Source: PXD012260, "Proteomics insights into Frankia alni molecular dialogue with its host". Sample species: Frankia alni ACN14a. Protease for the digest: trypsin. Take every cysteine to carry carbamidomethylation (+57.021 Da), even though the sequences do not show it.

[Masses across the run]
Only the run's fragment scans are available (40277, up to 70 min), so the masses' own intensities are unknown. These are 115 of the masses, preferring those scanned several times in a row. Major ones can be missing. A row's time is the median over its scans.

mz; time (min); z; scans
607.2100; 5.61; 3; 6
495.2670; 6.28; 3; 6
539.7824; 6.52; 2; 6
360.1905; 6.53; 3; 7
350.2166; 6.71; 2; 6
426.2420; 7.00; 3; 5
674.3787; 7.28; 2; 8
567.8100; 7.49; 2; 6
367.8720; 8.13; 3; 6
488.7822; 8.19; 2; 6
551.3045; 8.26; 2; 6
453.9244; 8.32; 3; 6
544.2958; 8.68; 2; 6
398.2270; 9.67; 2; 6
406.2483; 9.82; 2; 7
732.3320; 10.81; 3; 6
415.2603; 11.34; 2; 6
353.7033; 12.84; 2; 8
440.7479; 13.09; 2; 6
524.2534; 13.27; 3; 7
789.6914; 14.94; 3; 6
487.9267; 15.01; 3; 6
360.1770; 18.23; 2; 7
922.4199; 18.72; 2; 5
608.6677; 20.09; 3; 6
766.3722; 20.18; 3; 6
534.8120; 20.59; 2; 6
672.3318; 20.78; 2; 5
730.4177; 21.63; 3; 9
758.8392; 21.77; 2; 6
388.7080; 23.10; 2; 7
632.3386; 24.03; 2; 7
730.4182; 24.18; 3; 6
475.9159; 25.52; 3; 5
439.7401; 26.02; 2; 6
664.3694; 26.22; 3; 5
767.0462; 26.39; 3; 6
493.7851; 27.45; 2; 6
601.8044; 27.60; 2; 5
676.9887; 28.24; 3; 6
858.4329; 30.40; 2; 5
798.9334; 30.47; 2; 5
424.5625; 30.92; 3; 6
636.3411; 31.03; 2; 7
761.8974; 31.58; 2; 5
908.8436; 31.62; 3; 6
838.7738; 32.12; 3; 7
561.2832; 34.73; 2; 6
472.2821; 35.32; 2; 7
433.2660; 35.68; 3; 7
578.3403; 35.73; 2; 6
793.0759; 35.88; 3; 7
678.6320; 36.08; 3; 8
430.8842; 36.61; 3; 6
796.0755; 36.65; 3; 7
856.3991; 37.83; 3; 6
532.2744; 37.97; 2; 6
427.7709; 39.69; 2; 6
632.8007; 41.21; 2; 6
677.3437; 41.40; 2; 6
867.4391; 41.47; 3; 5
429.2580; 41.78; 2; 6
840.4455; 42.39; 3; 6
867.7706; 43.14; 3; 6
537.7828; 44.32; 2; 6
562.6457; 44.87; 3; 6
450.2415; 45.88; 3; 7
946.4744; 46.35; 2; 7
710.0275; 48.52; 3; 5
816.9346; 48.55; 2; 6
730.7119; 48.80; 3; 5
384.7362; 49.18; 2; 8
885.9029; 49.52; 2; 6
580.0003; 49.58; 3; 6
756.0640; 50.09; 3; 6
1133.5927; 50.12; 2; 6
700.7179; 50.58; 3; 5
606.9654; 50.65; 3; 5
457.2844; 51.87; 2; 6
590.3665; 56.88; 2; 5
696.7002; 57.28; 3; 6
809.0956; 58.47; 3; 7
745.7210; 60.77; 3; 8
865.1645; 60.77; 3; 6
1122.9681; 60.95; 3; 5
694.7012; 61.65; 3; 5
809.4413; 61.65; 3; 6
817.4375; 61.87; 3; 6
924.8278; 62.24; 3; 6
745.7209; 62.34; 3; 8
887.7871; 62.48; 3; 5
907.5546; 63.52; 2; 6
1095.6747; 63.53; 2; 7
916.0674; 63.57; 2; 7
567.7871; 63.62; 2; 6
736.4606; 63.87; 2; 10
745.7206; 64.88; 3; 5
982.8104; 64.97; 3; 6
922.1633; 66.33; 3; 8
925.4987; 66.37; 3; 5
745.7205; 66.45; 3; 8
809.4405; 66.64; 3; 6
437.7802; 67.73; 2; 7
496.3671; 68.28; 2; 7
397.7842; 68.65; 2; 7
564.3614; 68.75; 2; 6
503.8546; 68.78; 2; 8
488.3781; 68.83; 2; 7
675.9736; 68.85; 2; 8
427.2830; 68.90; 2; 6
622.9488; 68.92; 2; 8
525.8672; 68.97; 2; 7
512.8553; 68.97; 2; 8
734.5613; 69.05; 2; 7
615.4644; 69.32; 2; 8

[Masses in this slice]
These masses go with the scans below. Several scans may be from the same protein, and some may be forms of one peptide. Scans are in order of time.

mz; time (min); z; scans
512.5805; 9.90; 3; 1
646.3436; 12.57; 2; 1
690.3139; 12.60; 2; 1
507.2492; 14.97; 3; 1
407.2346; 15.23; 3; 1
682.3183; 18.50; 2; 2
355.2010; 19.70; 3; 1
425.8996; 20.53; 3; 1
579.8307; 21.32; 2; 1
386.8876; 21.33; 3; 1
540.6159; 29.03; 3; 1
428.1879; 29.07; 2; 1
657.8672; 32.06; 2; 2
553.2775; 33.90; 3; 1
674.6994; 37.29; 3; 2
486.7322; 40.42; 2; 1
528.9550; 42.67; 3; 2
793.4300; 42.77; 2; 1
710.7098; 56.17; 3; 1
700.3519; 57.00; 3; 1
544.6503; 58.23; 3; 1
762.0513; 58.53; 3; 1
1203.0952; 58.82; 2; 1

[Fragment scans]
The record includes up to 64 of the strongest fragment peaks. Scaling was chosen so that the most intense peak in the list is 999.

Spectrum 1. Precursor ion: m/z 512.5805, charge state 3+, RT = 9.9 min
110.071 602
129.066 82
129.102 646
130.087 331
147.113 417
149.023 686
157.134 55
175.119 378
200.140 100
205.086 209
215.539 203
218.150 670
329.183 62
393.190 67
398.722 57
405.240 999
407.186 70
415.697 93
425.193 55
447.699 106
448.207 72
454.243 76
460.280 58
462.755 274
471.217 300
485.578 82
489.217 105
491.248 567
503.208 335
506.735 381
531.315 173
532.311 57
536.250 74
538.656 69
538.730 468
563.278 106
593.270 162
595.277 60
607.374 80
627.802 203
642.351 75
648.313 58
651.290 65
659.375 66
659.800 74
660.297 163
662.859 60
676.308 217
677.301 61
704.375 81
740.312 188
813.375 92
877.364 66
Match: RYSEGM[Oxidation]HQAIEAK [high, 99%]
Protein: Protein translocase subunit SecA (secA, Q0RR55)
Interpreted peaks:
y2	218.150
y1-H2O	129.102
immonium H	110.071
parent-CH4SO+++	491.248
b9++	538.730
y1	147.113
b8++	503.208
y1-NH3	130.087
b6-CH4SO	676.308
b6	740.312
y5	531.315
b5	593.270
y2-H2O	200.140
y6-NH3	642.351
b11++	659.800
b4	536.250
b7	877.364
y6	659.375
b11-NH3++	651.290
y3-H2O	329.183
b10++	595.277
y4	460.280
y7++	398.722

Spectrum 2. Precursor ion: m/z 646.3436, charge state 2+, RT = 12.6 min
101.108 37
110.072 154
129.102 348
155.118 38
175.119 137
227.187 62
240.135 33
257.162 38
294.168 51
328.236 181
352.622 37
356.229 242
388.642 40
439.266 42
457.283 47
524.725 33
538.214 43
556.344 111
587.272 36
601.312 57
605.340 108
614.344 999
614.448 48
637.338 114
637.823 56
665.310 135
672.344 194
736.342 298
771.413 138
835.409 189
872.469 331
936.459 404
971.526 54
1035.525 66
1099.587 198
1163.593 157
Match: KGAVTVATNM[Oxidation]AGR [high, 99%]
Protein: Protein translocase subunit SecA (secA, Q0RR55)
Interpreted peaks:
parent-CH4SO++	614.344
y9	936.459
y7	736.342
b4	356.229
y12-CH4SO	1099.587
y7-CH4SO	672.344
y8	835.409
a4	328.236
y12	1163.593
y8-CH4SO	771.413
y1	175.119
y6	665.310
parent-H2O++	637.338
b6	556.344
y10	1035.525
parent-NH3++	637.823
y10-CH4SO	971.526
b5	457.283
b5-H2O	439.266
b3	257.162
a1	101.108
b3-NH3	240.135

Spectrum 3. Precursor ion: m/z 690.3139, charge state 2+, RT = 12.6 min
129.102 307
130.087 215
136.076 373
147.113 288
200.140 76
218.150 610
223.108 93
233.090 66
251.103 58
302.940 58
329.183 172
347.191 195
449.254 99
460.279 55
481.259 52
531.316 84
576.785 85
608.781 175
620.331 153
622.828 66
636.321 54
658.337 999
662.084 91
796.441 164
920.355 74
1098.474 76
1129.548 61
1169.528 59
Compared with scan 1, the neutral mass is about 156.11 Da lighter. The peaks in common include that scan's y1, y2, y4 and y5.
Match: YSEGM[Oxidation]HQAIEAK [high, 99%]
Protein: Protein translocase subunit SecA (secA, Q0RR55)
Interpreted peaks:
y2	218.150
immonium Y	136.076
y1-H2O	129.102
y1	147.113
y1-NH3	130.087
y3	347.191
y11++	608.781
y3-H2O	329.183
y7	796.441
a2	223.108
y11-CH4SO++	576.785
y5	531.316
y2-H2O	200.140
b8	920.355
b2-H2O	233.090
y10	1129.548
b11-CH4SO	1169.528
b2	251.103
y4	460.279

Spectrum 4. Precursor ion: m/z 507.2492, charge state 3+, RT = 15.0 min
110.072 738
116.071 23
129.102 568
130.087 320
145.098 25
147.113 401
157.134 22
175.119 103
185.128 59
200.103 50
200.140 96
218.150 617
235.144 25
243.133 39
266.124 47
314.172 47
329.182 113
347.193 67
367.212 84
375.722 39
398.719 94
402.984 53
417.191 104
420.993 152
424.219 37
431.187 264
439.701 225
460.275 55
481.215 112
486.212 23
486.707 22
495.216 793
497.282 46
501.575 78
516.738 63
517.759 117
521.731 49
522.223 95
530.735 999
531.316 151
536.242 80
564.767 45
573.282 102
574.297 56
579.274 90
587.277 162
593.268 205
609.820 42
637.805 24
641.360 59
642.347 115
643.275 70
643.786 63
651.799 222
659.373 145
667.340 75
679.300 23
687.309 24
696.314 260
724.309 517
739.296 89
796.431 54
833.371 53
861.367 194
Relative to scan 1, the neutral mass is about 15.99 Da lighter. The peaks in common include that scan's b4, b5, y1, y2, y4, y5, y6 and y7++. Shifted by that mass, divided by the ion's charge: scan 1's b6 to 724.309, b7 to 861.367, b8++ to 495.216, b9++ to 530.735, b10++ to 587.277.
Match: RYSEGMHQAIEAK [high, 99%]
Protein: Protein translocase subunit SecA (secA, Q0RR55)
Interpreted peaks:
b9++	530.735
b8++	495.216
immonium H	110.072
y2	218.150
y1-H2O	129.102
b6	724.309
y1	147.113
y1-NH3	130.087
b7++	431.187
a6	696.314
b11++	651.799
b5	593.268
b7	861.367
b10++	587.277
y5	531.316
y6	659.373
y6-NH3	642.347
y3-H2O	329.182
y2-H2O	200.140
b9-NH3++	522.223
y7++	398.719
b4	536.242
parent-NH3+++	501.575
y3	347.193
y6-H2O	641.360
int(AI)	185.128
y4	460.275
y7	796.431
a7	833.371
int(QA)	200.103
b9-H2O++	521.731
int(AIE)	314.172
int(HQ)	266.124
int(IE)	243.133
b8-H2O++	486.212
b8-NH3++	486.707
int(AI-CO)	157.134

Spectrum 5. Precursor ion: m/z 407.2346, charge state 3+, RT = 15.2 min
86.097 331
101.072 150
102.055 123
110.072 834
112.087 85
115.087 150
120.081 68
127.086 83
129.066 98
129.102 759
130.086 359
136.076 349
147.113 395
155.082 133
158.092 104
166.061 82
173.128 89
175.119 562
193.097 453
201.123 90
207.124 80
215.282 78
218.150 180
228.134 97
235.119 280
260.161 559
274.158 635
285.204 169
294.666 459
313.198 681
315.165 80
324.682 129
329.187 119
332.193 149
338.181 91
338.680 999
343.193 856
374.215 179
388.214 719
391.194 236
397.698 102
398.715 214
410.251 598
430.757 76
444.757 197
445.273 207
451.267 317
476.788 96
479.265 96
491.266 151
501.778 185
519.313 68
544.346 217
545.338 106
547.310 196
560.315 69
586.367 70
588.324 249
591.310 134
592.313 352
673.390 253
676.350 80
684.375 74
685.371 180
Match: RGVPHEVLNAK [high, 99%]
Protein: Protein translocase subunit SecA (secA, Q0RR55)
Interpreted peaks:
b6++	338.680
immonium H	110.072
y1-H2O	129.102
b7++	388.214
b3	313.198
b5++	274.158
b4	410.251
y1	147.113
y1-NH3	130.086
immonium L/I	86.097
int(PH)	235.119
y6	673.390
y5	544.346
y4	445.273
b8++	444.757
b5	547.310
b9++	501.778
y2	218.150
a3	285.204
y3	332.193
immonium E	102.055
int(LN)	228.134
int(HEVL)	479.265
y2-NH3	201.123
immonium R-NH3	112.087
y3-NH3	315.165
b6	676.350
int(PH-CO)	207.124
a5	519.313

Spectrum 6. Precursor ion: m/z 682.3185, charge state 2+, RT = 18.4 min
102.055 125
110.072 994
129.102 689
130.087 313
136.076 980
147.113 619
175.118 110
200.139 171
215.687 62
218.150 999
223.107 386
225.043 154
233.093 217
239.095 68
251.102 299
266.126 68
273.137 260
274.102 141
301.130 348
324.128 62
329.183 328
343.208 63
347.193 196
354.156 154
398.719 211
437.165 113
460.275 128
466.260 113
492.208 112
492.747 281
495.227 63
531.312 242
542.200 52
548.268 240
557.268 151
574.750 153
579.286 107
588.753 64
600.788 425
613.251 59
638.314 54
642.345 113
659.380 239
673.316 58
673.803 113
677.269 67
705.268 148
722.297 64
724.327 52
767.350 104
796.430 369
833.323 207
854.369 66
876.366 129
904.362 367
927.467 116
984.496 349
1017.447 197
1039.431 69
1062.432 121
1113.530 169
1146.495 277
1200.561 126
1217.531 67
Compared with scan 3, this peptide measures about 15.99 Da lighter. Recurring here: scan 3's b2, y1, y2, y3, y4, y5 and y7. Moved by the same mass, divided by the ion's charge: scan 3's b8 to 904.362, y11++ to 600.788.
Match: YSEGMHQAIEAK [high, 99%]
Protein: Protein translocase subunit SecA (secA, Q0RR55)
Interpreted peaks:
y2	218.150
immonium H	110.072
immonium Y	136.076
y1-H2O	129.102
y1	147.113
y11++	600.788
a2	223.107
y7	796.430
b8	904.362
y9	984.496
y3-H2O	329.183
y1-NH3	130.087
b2	251.102
y9++	492.747
b10	1146.495
y5	531.312
y10-H2O++	548.268
y6	659.380
b2-H2O	233.093
y7++	398.719
b7	833.323
b9	1017.447
y3	347.193
y2-H2O	200.139
y10	1113.530
y10++	557.268
b6	705.268
int(SEG)	274.102
a8	876.366
y4	460.275
y11	1200.561
immonium E	102.055
y8	927.467
b4	437.165
parent-NH3++	673.803
y6-NH3	642.345
int(HQ)	266.126
a6	677.269
b11	1217.531
parent-H2O++	673.316

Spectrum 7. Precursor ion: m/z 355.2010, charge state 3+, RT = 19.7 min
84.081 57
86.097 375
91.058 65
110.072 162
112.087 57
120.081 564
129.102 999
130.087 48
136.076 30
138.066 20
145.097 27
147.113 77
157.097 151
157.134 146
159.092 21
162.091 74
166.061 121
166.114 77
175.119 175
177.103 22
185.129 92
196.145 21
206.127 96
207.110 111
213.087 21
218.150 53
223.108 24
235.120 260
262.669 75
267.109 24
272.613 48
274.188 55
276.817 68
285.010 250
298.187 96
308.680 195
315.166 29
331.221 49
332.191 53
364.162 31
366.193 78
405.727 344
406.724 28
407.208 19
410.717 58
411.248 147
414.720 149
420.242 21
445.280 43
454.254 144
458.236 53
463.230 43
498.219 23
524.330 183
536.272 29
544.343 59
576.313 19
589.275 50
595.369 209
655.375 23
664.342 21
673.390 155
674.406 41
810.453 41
Against scan 5, this peptide measures about 156.10 Da lighter. The peaks in common include scan 5's y1, y2, y3, y4, y5 and y6. Moved by the same mass: scan 5's b3 to 157.097 (b2 here).
Match: GVPHEVLNAK [high, 99%]
Protein: Protein translocase subunit SecA (secA, Q0RR55)
Interpreted peaks:
a2	129.102
immonium L/I	86.097
y7++	405.727
int(PH)	235.120
immonium H	110.072
y6	673.390
b2	157.097
b8-H2O++	414.720
y8++	454.254
y1	147.113
y5	544.343
immonium K-NH3	84.081
y3	332.191
y2	218.150
y1-NH3	130.087
y4	445.280
int(VPHE)	463.230
y7	810.453
int(PHE)	364.162
y3-NH3	315.166
int(HE)	267.109
y6-H2O	655.375
int(PHEVL)	576.313

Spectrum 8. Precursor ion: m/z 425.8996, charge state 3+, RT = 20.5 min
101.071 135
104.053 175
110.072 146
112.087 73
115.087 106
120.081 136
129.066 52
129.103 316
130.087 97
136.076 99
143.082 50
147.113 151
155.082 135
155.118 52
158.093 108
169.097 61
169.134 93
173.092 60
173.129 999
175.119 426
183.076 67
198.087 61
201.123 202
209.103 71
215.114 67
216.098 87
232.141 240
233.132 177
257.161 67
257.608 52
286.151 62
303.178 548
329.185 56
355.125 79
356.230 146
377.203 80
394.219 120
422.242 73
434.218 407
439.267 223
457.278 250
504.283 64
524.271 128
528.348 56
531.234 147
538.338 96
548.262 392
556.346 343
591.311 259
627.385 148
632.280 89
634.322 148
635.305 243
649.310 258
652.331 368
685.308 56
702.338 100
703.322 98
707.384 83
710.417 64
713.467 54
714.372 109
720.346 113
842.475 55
Against scan 2, this peptide measures about 16.00 Da lighter. The peaks in common include that scan's b3, b4, b5, b6 and y1. Shifted by that mass: that scan's y6 to 649.310, y7 to 720.346.
Match: KGAVTVATNMAGR [high, 99%]
Protein: Protein translocase subunit SecA (secA, Q0RR55)
Interpreted peaks:
y3	303.178
y1	175.119
y4	434.218
y5	548.262
b6	556.346
y6	649.310
b5	457.278
y2	232.141
b5-H2O	439.267
immonium M	104.053
b7	627.385
y5-NH3	531.234
b4	356.230
int(AT-H2O)	155.082
int(GA-CO)	101.071
y7	720.346
y1-NH3	158.093
y7-H2O	702.338
y7-NH3	703.322
b6-H2O	538.338
y6-NH3	632.280
int(TN)	216.098
immonium R-NH3	112.087
b3	257.161
y2-NH3	215.114
b8-H2O	710.417
y3-NH3	286.151
int(TN-H2O)	198.087
b2-NH3	169.097
int(AT)	173.092
a6	528.348
b9	842.475
int(GA)	129.066
Likely also present: TVQFTEK (2+, m/z 426.73): y1 147.113, b2 201.123, b3 329.185, y3 377.203, y4 524.271, y5 652.331

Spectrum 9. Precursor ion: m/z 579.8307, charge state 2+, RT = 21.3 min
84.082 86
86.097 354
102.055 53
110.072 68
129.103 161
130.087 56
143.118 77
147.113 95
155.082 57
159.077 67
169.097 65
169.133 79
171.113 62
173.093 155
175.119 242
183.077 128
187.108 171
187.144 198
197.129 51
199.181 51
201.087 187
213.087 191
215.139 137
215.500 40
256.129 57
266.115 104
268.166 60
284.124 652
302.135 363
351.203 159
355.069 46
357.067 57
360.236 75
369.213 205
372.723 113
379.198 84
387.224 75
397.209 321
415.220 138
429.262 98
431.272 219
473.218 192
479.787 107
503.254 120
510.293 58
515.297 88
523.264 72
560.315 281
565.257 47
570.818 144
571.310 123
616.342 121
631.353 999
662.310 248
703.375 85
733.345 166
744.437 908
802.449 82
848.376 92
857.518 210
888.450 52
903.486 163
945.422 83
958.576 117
Match: EATIIAEAGRK [fairly high, 90%]
Protein: Protein translocase subunit SecA (secA, Q0RR55)
Interpreted peaks:
y6	631.353
y7	744.437
b3-H2O	284.124
b3	302.135
immonium L/I	86.097
b4-H2O	397.209
y5	560.315
y4	431.272
y8	857.518
int(TI-CO)	187.144
b2	201.087
y1-H2O	129.103
a2	173.093
parent-H2O++	570.818
b4	415.220
int(TI)	215.139
b2-H2O	183.077
parent-NH3++	571.310
y9	958.576
y7++	372.723
y9++	479.787
y8++	429.262
y1	147.113
immonium K-NH3	84.082
a4	387.224
y3	360.236
b5-H2O	510.293
y1-NH3	130.087
a1	102.055
int(TI-H2O)	197.129
Likely also present: DVPDAPSTSDR (2+, m/z 580.27): y1 175.119, y5 565.257, y6 662.310, y7 733.345, y8 848.376, y9 945.422

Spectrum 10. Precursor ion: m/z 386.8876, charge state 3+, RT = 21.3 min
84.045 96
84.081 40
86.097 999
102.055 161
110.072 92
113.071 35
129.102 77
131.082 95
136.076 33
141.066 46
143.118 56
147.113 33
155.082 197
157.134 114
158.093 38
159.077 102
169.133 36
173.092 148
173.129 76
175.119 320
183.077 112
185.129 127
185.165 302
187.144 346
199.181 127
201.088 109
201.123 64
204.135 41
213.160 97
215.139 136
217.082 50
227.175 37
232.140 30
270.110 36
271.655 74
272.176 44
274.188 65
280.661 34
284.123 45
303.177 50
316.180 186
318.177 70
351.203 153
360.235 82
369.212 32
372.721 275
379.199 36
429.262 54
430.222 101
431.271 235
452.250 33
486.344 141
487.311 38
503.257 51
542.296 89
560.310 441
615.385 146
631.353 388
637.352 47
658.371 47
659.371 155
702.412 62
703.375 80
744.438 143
Same neutral mass as scan 9, at another charge and at about the same time. Recurring here: that scan's y1, y3, y4, y5, y6, y7, y7++ and y8++.
Match: EATIIAEAGRK [high, 99%]
Protein: Protein translocase subunit SecA (secA, Q0RR55)
Interpreted peaks:
immonium L/I	86.097
y5	560.310
y6	631.353
int(TI-CO)	187.144
y7++	372.721
y4	431.271
y6++	316.180
a1	102.055
a2	173.092
y7	744.438
int(TI)	215.139
int(IA)	185.129
int(II-CO)	199.181
int(IA-CO)	157.134
b2-H2O	183.077
b2	201.088
immonium E-H2O	84.045
y3	360.235
y1-H2O	129.102
y5-H2O++	271.655
y8++	429.262
b3-H2O	284.123
immonium K-NH3	84.081
int(II)	227.175
y5++	280.661
y1	147.113

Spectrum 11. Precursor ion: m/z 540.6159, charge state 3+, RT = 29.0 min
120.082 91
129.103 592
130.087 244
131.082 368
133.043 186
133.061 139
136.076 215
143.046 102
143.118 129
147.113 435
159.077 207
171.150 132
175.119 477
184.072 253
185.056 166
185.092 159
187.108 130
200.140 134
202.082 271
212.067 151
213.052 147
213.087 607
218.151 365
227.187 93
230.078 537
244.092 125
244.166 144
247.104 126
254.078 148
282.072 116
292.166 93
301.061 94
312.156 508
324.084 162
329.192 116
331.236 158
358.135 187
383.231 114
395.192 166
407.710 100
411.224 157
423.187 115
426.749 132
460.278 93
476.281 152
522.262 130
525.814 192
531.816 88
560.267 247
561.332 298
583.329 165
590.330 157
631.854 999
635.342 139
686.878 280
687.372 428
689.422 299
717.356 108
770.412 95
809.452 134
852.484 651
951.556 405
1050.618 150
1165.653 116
Match: NDQPDVVYKTEIAK [high, 99%]
Protein: Protein translocase subunit SecA (secA, Q0RR55)
Interpreted peaks:
y11++	631.854
y7	852.484
int(PD)	213.087
y1-H2O	129.103
b2	230.078
int(PDV)	312.156
y1	147.113
y12-NH3++	687.372
y8	951.556
y2	218.151
y6	689.422
y5	561.332
y12-H2O++	686.878
a2	202.082
y1-NH3	130.087
immonium Y	136.076
y9++	525.814
b3	358.135
y10++	583.329
int(PD-CO)	185.092
y3	331.236
int(PDVV)	411.224
y8++	476.281
b2-H2O	212.067
y9	1050.618
b2-NH3	213.052
y2-H2O	200.140
y7++	426.749
int(YKTE)	522.262
int(DQ)	244.092
y10	1165.653
int(YK)	292.166
y4	460.278

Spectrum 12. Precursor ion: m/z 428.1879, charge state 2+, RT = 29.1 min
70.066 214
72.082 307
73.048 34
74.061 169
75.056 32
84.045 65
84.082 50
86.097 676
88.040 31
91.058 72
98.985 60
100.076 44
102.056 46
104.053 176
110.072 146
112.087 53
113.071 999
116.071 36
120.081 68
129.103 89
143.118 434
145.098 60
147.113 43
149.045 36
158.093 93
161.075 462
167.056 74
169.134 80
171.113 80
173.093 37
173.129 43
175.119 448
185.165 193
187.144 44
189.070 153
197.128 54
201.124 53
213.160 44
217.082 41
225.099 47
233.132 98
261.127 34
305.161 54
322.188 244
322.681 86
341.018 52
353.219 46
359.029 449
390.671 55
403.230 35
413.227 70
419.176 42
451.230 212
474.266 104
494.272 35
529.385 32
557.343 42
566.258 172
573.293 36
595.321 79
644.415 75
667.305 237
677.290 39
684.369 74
Match: GMTDEFR [high, 99%]
Protein: Protein translocase subunit SecA (secA, Q0RR55)
Interpreted peaks:
a2	161.075
y1	175.119
y2	322.188
y5	667.305
y3	451.230
immonium M	104.053
y4	566.258
immonium T	74.061
b2	189.070
y1-NH3	158.093
immonium F	120.081
immonium E-H2O	84.045
y6-H2O++	390.671
y2-NH3	305.161
immonium R-NH3	112.087
immonium E	102.056
immonium D	88.040

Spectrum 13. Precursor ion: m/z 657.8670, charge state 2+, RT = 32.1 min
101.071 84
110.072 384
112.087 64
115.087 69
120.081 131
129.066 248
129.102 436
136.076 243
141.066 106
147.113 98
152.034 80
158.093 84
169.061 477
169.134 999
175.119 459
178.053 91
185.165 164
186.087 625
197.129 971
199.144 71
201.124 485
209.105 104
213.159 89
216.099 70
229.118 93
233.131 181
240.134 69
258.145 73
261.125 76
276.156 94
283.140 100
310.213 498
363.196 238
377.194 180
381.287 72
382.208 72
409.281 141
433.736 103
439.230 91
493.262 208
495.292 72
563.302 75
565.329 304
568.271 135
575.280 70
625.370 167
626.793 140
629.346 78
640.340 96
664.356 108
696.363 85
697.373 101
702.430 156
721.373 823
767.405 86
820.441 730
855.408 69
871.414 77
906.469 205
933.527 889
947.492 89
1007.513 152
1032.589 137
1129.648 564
Match: GQPVLVGTTSVEK [high, 99%]
Protein: Protein translocase subunit SecA (secA, Q0RR55)
Interpreted peaks:
y9	933.527
y7	721.373
y8	820.441
b2	186.087
y11	1129.648
int(PVL)	310.213
b2-NH3	169.061
y1-H2O	129.102
y11++	565.329
int(PVLV)	409.281
y10	1032.589
y6	664.356
b3	283.140
y1	147.113
y2	276.156
immonium Q	101.071
a2	158.093
y5	563.302
y2-H2O	258.145
b5	495.292
b4	382.208

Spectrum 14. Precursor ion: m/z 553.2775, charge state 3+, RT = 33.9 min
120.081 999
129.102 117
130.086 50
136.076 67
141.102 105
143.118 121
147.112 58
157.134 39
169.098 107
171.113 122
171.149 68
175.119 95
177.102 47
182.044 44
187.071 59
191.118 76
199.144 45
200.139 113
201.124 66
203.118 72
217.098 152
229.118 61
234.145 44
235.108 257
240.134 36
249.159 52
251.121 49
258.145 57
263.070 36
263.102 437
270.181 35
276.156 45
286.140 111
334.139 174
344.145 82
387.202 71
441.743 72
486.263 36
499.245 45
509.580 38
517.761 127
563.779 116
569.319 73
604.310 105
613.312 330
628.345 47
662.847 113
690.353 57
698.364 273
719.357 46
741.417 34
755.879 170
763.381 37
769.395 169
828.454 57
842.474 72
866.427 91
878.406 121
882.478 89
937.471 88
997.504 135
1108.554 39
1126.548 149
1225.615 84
Match: FDAVVEDIAERHEK [high, 99%]
Protein: Protein translocase subunit SecA (secA, Q0RR55)
Interpreted peaks:
immonium F	120.081
b2	263.102
y10++	613.312
y5	698.364
a2	235.108
b3	334.139
y13++	755.879
y6	769.395
y9	1126.548
y8	997.504
int(AV)	171.113
int(AV-CO)	143.118
y1-H2O	129.102
y9++	563.779
y11++	662.847
int(DAV)	286.140
y10-H2O++	604.310
y7	882.478
y10	1225.615
int(VED)	344.145
y4	569.319
y7++	441.743
int(VV-CO)	171.149
int(VE-CO)	201.124
int(VE)	229.118
int(DA)	187.071
y1	147.112
y2-H2O	258.145
y1-NH3	130.086
int(VV)	199.144
y2	276.156
int(AVV)	270.181

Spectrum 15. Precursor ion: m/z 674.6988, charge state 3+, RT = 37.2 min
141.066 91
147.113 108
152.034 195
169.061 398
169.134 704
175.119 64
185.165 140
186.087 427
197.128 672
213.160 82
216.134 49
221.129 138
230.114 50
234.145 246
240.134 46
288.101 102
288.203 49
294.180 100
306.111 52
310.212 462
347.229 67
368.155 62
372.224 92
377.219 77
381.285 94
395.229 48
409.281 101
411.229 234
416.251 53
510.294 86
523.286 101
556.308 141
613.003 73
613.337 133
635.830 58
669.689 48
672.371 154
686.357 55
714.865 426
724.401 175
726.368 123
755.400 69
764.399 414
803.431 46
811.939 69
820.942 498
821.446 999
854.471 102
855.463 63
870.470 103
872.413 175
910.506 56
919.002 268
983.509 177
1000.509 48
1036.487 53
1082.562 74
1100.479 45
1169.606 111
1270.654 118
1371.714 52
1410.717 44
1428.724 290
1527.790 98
Against scan 13, this peptide measures about 707.36 Da heavier. Shared peaks include scan 13's b2 and y1. Moved by the same mass: scan 13's y2 to 983.509 (y8 here), y5 to 1270.654 (y11 here), y6 to 1371.714 (y12 here), y7 to 1428.724 (y13 here), y8 to 1527.790 (y14 here).
Match: GQPVLVGTTSVEKSEYLSK [high, 99%]
Protein: Protein translocase subunit SecA (secA, Q0RR55)
Interpreted peaks:
int(PV-CO)	169.134
int(PV)	197.128
y15++	820.942
int(PVL)	310.212
b2	186.087
y13++	714.865
y14++	764.399
b2-NH3	169.061
y13	1428.724
y17++	919.002
y2	234.145
y8	983.509
int(VL-CO)	185.165
y17+++ isotope	613.337
y6	726.368
y11	1270.654
y10	1169.606
y1	147.113
y16++	870.470
y7	854.471
int(PVLV)	409.281
y14	1527.790
y4	510.294
int(VL)	213.160
y17+++	613.003
y14-H2O++	755.400
y15-H2O++	811.939
y3	347.229
y11++	635.830
y12++	686.357
y12	1371.714
y2-H2O	216.134
y13-H2O	1410.717

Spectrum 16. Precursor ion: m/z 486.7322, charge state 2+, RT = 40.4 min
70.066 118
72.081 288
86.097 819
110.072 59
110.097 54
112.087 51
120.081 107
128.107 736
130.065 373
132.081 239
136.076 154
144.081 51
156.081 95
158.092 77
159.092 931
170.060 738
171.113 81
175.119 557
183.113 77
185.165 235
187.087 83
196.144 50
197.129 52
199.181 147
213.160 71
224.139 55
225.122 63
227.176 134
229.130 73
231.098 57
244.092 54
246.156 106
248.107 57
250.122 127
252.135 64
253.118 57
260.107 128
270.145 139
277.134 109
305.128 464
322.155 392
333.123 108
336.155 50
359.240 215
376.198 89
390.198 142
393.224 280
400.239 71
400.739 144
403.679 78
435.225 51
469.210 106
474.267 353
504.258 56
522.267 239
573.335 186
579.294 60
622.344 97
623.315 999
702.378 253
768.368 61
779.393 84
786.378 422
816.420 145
Match: WYTEFAR [high, 99%]
Protein: Protein translocase subunit SecA (secA, Q0RR55)
Interpreted peaks:
y5	623.315
immonium W	159.092
y1	175.119
y6	786.378
a2	322.155
y3	393.224
y4	522.267
immonium Y	136.076
immonium F	120.081
y2	246.156
y3-NH3	376.198
y1-NH3	158.092
y2-NH3	229.130
y6-H2O	768.368
y4-H2O	504.258
immonium R-NH3	112.087

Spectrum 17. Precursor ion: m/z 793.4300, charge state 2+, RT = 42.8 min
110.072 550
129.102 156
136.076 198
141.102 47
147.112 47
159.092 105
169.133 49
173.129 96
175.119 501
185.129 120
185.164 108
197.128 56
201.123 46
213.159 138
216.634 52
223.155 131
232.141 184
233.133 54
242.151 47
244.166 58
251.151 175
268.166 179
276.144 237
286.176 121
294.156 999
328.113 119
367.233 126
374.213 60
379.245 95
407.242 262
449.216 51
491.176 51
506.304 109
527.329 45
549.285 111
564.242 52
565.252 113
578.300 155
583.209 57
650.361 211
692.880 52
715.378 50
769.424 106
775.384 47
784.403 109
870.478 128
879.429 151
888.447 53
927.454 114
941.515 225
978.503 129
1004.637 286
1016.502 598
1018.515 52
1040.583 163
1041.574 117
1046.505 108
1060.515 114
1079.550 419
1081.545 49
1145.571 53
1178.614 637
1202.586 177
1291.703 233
Match: GVHIVTVNDYLAQR at M+1 [high, 99%]
Protein: Protein translocase subunit SecA (secA, Q0RR55)
Interpreted peaks:
b3	294.156
y10	1178.614
immonium H	110.072
y1	175.119
y9	1079.550
b4	407.242
b3-H2O	276.144
y11	1291.703
y5	650.361
immonium Y	136.076
int(HI)	251.151
a2	129.102
y7	879.429
int(IV)	213.159
int(HI-CO)	223.155
y8	978.503
int(LA)	185.129
b5	506.304
parent-NH3++	784.403
int(IV-CO)	185.164
int(VT-CO)	173.129
a4	379.245
y3	374.213
b10-NH3	1081.545
int(VT)	201.123

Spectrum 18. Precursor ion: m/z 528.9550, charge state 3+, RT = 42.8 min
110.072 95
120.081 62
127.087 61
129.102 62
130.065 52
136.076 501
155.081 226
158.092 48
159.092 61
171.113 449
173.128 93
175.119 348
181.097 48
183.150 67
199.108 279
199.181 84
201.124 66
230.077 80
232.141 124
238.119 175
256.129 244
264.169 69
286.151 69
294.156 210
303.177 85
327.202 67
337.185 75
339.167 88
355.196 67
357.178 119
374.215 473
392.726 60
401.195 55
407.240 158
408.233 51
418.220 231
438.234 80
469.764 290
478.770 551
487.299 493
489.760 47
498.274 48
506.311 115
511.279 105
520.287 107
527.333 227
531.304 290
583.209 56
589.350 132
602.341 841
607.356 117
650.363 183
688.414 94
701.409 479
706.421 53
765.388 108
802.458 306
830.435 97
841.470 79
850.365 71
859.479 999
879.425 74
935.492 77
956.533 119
Match: GVHIVTVNDYLAQR [high, 99%]
Protein: Protein translocase subunit SecA (secA, Q0RR55)
Interpreted peaks:
immonium Y	136.076
y4	487.299
y3	374.215
y1	175.119
b8-H2O	802.458
b3	294.156
y5	650.363
b4	407.240
b6-H2O	589.350
b6	607.356
b5	506.311
y6	765.388
immonium H	110.072
b7-H2O	688.414
y2	303.177
b9	935.492
y7	879.425
y2-NH3	286.151
a2	129.102
b7	706.421
y1-NH3	158.092
y8++	489.760

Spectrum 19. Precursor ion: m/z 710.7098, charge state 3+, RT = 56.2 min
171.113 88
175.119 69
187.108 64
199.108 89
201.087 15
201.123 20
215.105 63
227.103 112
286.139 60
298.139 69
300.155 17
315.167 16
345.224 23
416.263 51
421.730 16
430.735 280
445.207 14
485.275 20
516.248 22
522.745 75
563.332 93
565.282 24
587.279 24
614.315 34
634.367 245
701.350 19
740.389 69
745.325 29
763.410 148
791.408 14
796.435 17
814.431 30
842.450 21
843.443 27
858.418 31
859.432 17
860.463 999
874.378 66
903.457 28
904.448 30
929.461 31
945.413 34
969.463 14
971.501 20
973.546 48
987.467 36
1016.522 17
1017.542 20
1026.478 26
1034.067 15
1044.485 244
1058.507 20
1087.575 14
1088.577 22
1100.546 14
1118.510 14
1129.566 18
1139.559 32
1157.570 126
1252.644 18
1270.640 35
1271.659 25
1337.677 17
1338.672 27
Match: VAEGKESLDDLLPEAFAAVR [high, 99%]
Protein: Protein translocase subunit SecA (secA, Q0RR55)
Interpreted peaks:
y8	860.463
y8++	430.735
y6	634.367
b10	1044.485
y7	763.410
b11	1157.570
int(PE)	227.103
y5	563.332
int(PE-CO)	199.108
b2	171.113
b10++	522.745
int(PEA)	298.139
y1	175.119
y4	416.263
y9	973.546
b6	614.315
b11-H2O	1139.559
b9	929.461
b8	814.431
y8-NH3	843.443
b10-H2O	1026.478
int(PEAFAA)	587.279
y3	345.224
y8-H2O	842.450
int(SL)	201.123
y18-H2O++	971.501
b5	485.275
b7	701.350
b12-H2O	1252.644
b3	300.155
y8-H2O++	421.730
int(EGK)	315.167
int(AE)	201.087
int(PEAF)	445.207
Likely also present: DVAMVFQSYALYPHMTVR (3+, m/z 710.02): b3 286.139, b5 516.248, y6 740.389, y7 903.457, y9 1087.575, y11 1337.677

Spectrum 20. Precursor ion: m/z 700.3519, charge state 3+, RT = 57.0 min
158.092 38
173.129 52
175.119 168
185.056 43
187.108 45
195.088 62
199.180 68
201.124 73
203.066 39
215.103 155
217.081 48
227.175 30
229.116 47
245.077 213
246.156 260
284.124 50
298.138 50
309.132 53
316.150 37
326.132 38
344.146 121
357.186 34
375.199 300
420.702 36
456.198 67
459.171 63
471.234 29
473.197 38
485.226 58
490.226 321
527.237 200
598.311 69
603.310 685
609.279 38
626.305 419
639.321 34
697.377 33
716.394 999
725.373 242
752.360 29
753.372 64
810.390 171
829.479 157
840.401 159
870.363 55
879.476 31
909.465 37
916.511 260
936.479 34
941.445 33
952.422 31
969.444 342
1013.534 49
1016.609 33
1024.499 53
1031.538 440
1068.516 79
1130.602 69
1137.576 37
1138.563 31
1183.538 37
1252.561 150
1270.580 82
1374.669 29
Match: GHNFAVVDEVDSILIDEAR [high, 99%]
Protein: Protein translocase subunit SecA (secA, Q0RR55)
Interpreted peaks:
y6	716.394
y5	603.310
y9	1031.538
b6	626.305
b9	969.444
y4	490.226
y3	375.199
y8	916.511
y2	246.156
b7	725.373
int(DE)	245.077
b5	527.237
y1	175.119
b8	840.401
y7	829.479
int(VD)	215.103
b12-H2O	1252.561
int(VDE)	344.146
b12	1270.580
b10	1068.516
int(SI)	201.124
y10	1130.602
a6	598.311
int(IL-CO)	199.180
b4	456.198
int(DEVD)	459.171
b2	195.088
b9++	485.226
b3	309.132
int(SI-CO)	173.129
int(DSI-H2O)	298.138
y9-H2O	1013.534
int(DE-CO)	217.081
int(VD-CO)	187.108
int(DS-H2O)	185.056
int(DS)	203.066
y1-NH3	158.092
y4-NH3	473.197
b6-NH3	609.279
int(VDE-H2O)	326.132
int(DSI)	316.150
b11	1183.538
b8++	420.702
y3-H2O	357.186
a9	941.445
a7	697.377
b9-NH3	952.422
int(IL)	227.175
y12	1374.669

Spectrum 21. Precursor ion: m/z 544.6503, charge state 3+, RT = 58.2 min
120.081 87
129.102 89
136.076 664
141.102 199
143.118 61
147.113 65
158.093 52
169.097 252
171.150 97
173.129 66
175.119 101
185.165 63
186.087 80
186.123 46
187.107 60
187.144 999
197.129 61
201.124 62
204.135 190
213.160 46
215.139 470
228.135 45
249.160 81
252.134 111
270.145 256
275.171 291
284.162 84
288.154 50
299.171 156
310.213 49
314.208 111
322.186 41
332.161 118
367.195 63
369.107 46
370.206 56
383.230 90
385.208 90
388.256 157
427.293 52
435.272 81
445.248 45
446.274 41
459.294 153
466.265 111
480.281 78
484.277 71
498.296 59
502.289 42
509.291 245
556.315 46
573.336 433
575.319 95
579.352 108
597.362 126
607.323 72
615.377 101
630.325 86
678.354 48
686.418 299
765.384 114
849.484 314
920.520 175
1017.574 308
Match: TLVSTLPAYLNALAGK [high, 99%]
Protein: Protein translocase subunit SecA (secA, Q0RR55)
Interpreted peaks:
a2	187.144
immonium Y	136.076
b2	215.139
y6	573.336
y8	849.484
y10	1017.574
y7	686.418
y3	275.171
int(VST-H2O)	270.145
int(PA)	169.097
y10++	509.291
int(PA-CO)	141.102
y2	204.135
y9	920.520
y4	388.256
int(LNA)	299.171
y5	459.294
b6-H2O	597.362
int(PAY)	332.161
b3	314.208
b6	615.377
b4-H2O	383.230
y1-H2O	129.102
int(PAYLNA)	630.325
int(NA)	186.087
b5-H2O	484.277
y1	147.113
int(LV-CO)	185.165
b2-H2O	197.129
y2-NH3	187.107
int(NALA)	370.206
int(NA-CO)	158.093
int(VST)	288.154
y2-H2O	186.123
y6-NH3	556.315
int(LV)	213.160
int(LPAY)	445.248
int(LN)	228.135
b5	502.289

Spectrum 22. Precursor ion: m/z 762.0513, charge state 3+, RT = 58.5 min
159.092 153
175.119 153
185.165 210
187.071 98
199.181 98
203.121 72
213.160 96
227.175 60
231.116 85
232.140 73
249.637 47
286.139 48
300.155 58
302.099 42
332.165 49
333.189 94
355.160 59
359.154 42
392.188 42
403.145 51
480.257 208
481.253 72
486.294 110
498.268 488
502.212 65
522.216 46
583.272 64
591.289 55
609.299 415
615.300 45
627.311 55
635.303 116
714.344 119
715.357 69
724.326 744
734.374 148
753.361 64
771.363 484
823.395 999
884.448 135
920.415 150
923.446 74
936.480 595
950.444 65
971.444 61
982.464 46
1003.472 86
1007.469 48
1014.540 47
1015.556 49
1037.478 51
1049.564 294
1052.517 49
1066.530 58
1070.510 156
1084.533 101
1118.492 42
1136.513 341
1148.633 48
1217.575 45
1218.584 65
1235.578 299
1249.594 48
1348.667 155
Match: DKDYIVTDGEVLIVDEFTGR [high, 99%]
Protein: Protein translocase subunit SecA (secA, Q0RR55)
Interpreted peaks:
y7	823.395
y6	724.326
y8	936.480
y5	609.299
b10	1136.513
b11	1235.578
y9	1049.564
int(IV-CO)	185.165
y4	480.257
b12	1348.667
y1	175.119
b6	734.374
b5	635.303
int(GE)	187.071
int(LI-CO)	199.181
int(IV)	213.160
y3	333.189
y2	232.140
b11-H2O isotope	1218.584
b8	950.444
int(LI)	227.175
y5-H2O	591.289
int(TDGE)	403.145
int(GEV)	286.139
y10	1148.633
b9	1007.469
b4	522.216
b11-H2O	1217.575
b10-H2O	1118.492
b3	359.154
int(DGE)	302.099

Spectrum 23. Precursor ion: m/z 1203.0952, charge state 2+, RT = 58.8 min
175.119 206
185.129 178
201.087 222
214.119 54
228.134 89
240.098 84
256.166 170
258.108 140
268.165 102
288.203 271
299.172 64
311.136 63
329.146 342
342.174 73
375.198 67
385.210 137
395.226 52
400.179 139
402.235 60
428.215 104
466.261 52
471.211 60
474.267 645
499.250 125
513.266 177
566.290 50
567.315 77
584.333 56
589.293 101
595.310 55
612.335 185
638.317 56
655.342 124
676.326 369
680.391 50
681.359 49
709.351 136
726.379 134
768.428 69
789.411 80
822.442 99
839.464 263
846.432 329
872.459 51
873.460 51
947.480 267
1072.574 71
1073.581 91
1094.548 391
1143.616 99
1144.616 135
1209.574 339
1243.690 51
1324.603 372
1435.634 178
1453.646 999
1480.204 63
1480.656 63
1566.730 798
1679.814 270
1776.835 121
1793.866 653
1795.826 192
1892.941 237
Match: AIAEQVNLIEDDFTGLSDGELR [high, 99%]
Protein: Protein translocase subunit SecA (secA, Q0RR55)
Interpreted peaks:
y13	1453.646
y14	1566.730
y16	1793.866
y4	474.267
y10	1094.548
y12	1324.603
y6	676.326
int(AEQ)	329.146
y11	1209.574
y8	846.432
y2	288.203
y15	1679.814
y9	947.480
b8	839.464
y17	1892.941
int(AE)	201.087
y1	175.119
b6	612.335
y13-H2O	1435.634
b2	185.129
b5	513.266
b3	256.166
int(EQ)	258.108
b4	385.210
b7-NH3	709.351
b7	726.379
y16-NH3	1776.835
int(AEQV)	428.215
y5	589.293
b8-NH3	822.442
int(QV)	228.134
int(EQ-H2O)	240.098
y7	789.411
int(AEQ-H2O)	311.136
b6-NH3	595.310
int(VN)	214.119

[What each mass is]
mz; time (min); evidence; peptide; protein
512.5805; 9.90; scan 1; RYSEGM[Oxidation]HQAIEAK; secA
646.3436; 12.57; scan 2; KGAVTVATNM[Oxidation]AGR; secA
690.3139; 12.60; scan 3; YSEGM[Oxidation]HQAIEAK; secA
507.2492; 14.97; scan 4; RYSEGMHQAIEAK; secA
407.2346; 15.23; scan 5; RGVPHEVLNAK; secA
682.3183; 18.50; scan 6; YSEGMHQAIEAK; secA
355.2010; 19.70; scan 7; GVPHEVLNAK; secA
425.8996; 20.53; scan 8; KGAVTVATNMAGR; secA
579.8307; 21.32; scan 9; EATIIAEAGRK; secA
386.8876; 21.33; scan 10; EATIIAEAGRK; secA
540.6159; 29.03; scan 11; NDQPDVVYKTEIAK; secA
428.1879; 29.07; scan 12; GMTDEFR; secA
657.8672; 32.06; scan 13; GQPVLVGTTSVEK; secA
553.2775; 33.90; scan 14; FDAVVEDIAERHEK; secA
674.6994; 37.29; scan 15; GQPVLVGTTSVEKSEYLSK; secA
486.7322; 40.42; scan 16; WYTEFAR; secA
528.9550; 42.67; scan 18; GVHIVTVNDYLAQR; secA
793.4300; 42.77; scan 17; GVHIVTVNDYLAQR at M+1; secA
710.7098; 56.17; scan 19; VAEGKESLDDLLPEAFAAVR; secA
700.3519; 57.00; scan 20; GHNFAVVDEVDSILIDEAR; secA
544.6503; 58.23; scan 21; TLVSTLPAYLNALAGK; secA
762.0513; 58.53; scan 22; DKDYIVTDGEVLIVDEFTGR; secA
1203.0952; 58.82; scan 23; AIAEQVNLIEDDFTGLSDGELR; secA

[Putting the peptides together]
- Scans 1, 2, 3, 4, 5, 6, 7, 8, 9, 10, 11, 12, 13, 14, 15, 16, 17, 18, 19, 20, 21, 22 and 23: 18 peptides of Protein translocase subunit SecA (secA, Q0RR55). These scans cover residues 20-48, 51-70, 107-136, 200-218, 233-239, 303-322, 328-340, 401-447, 452-462 and 467-489 of its 987 residues.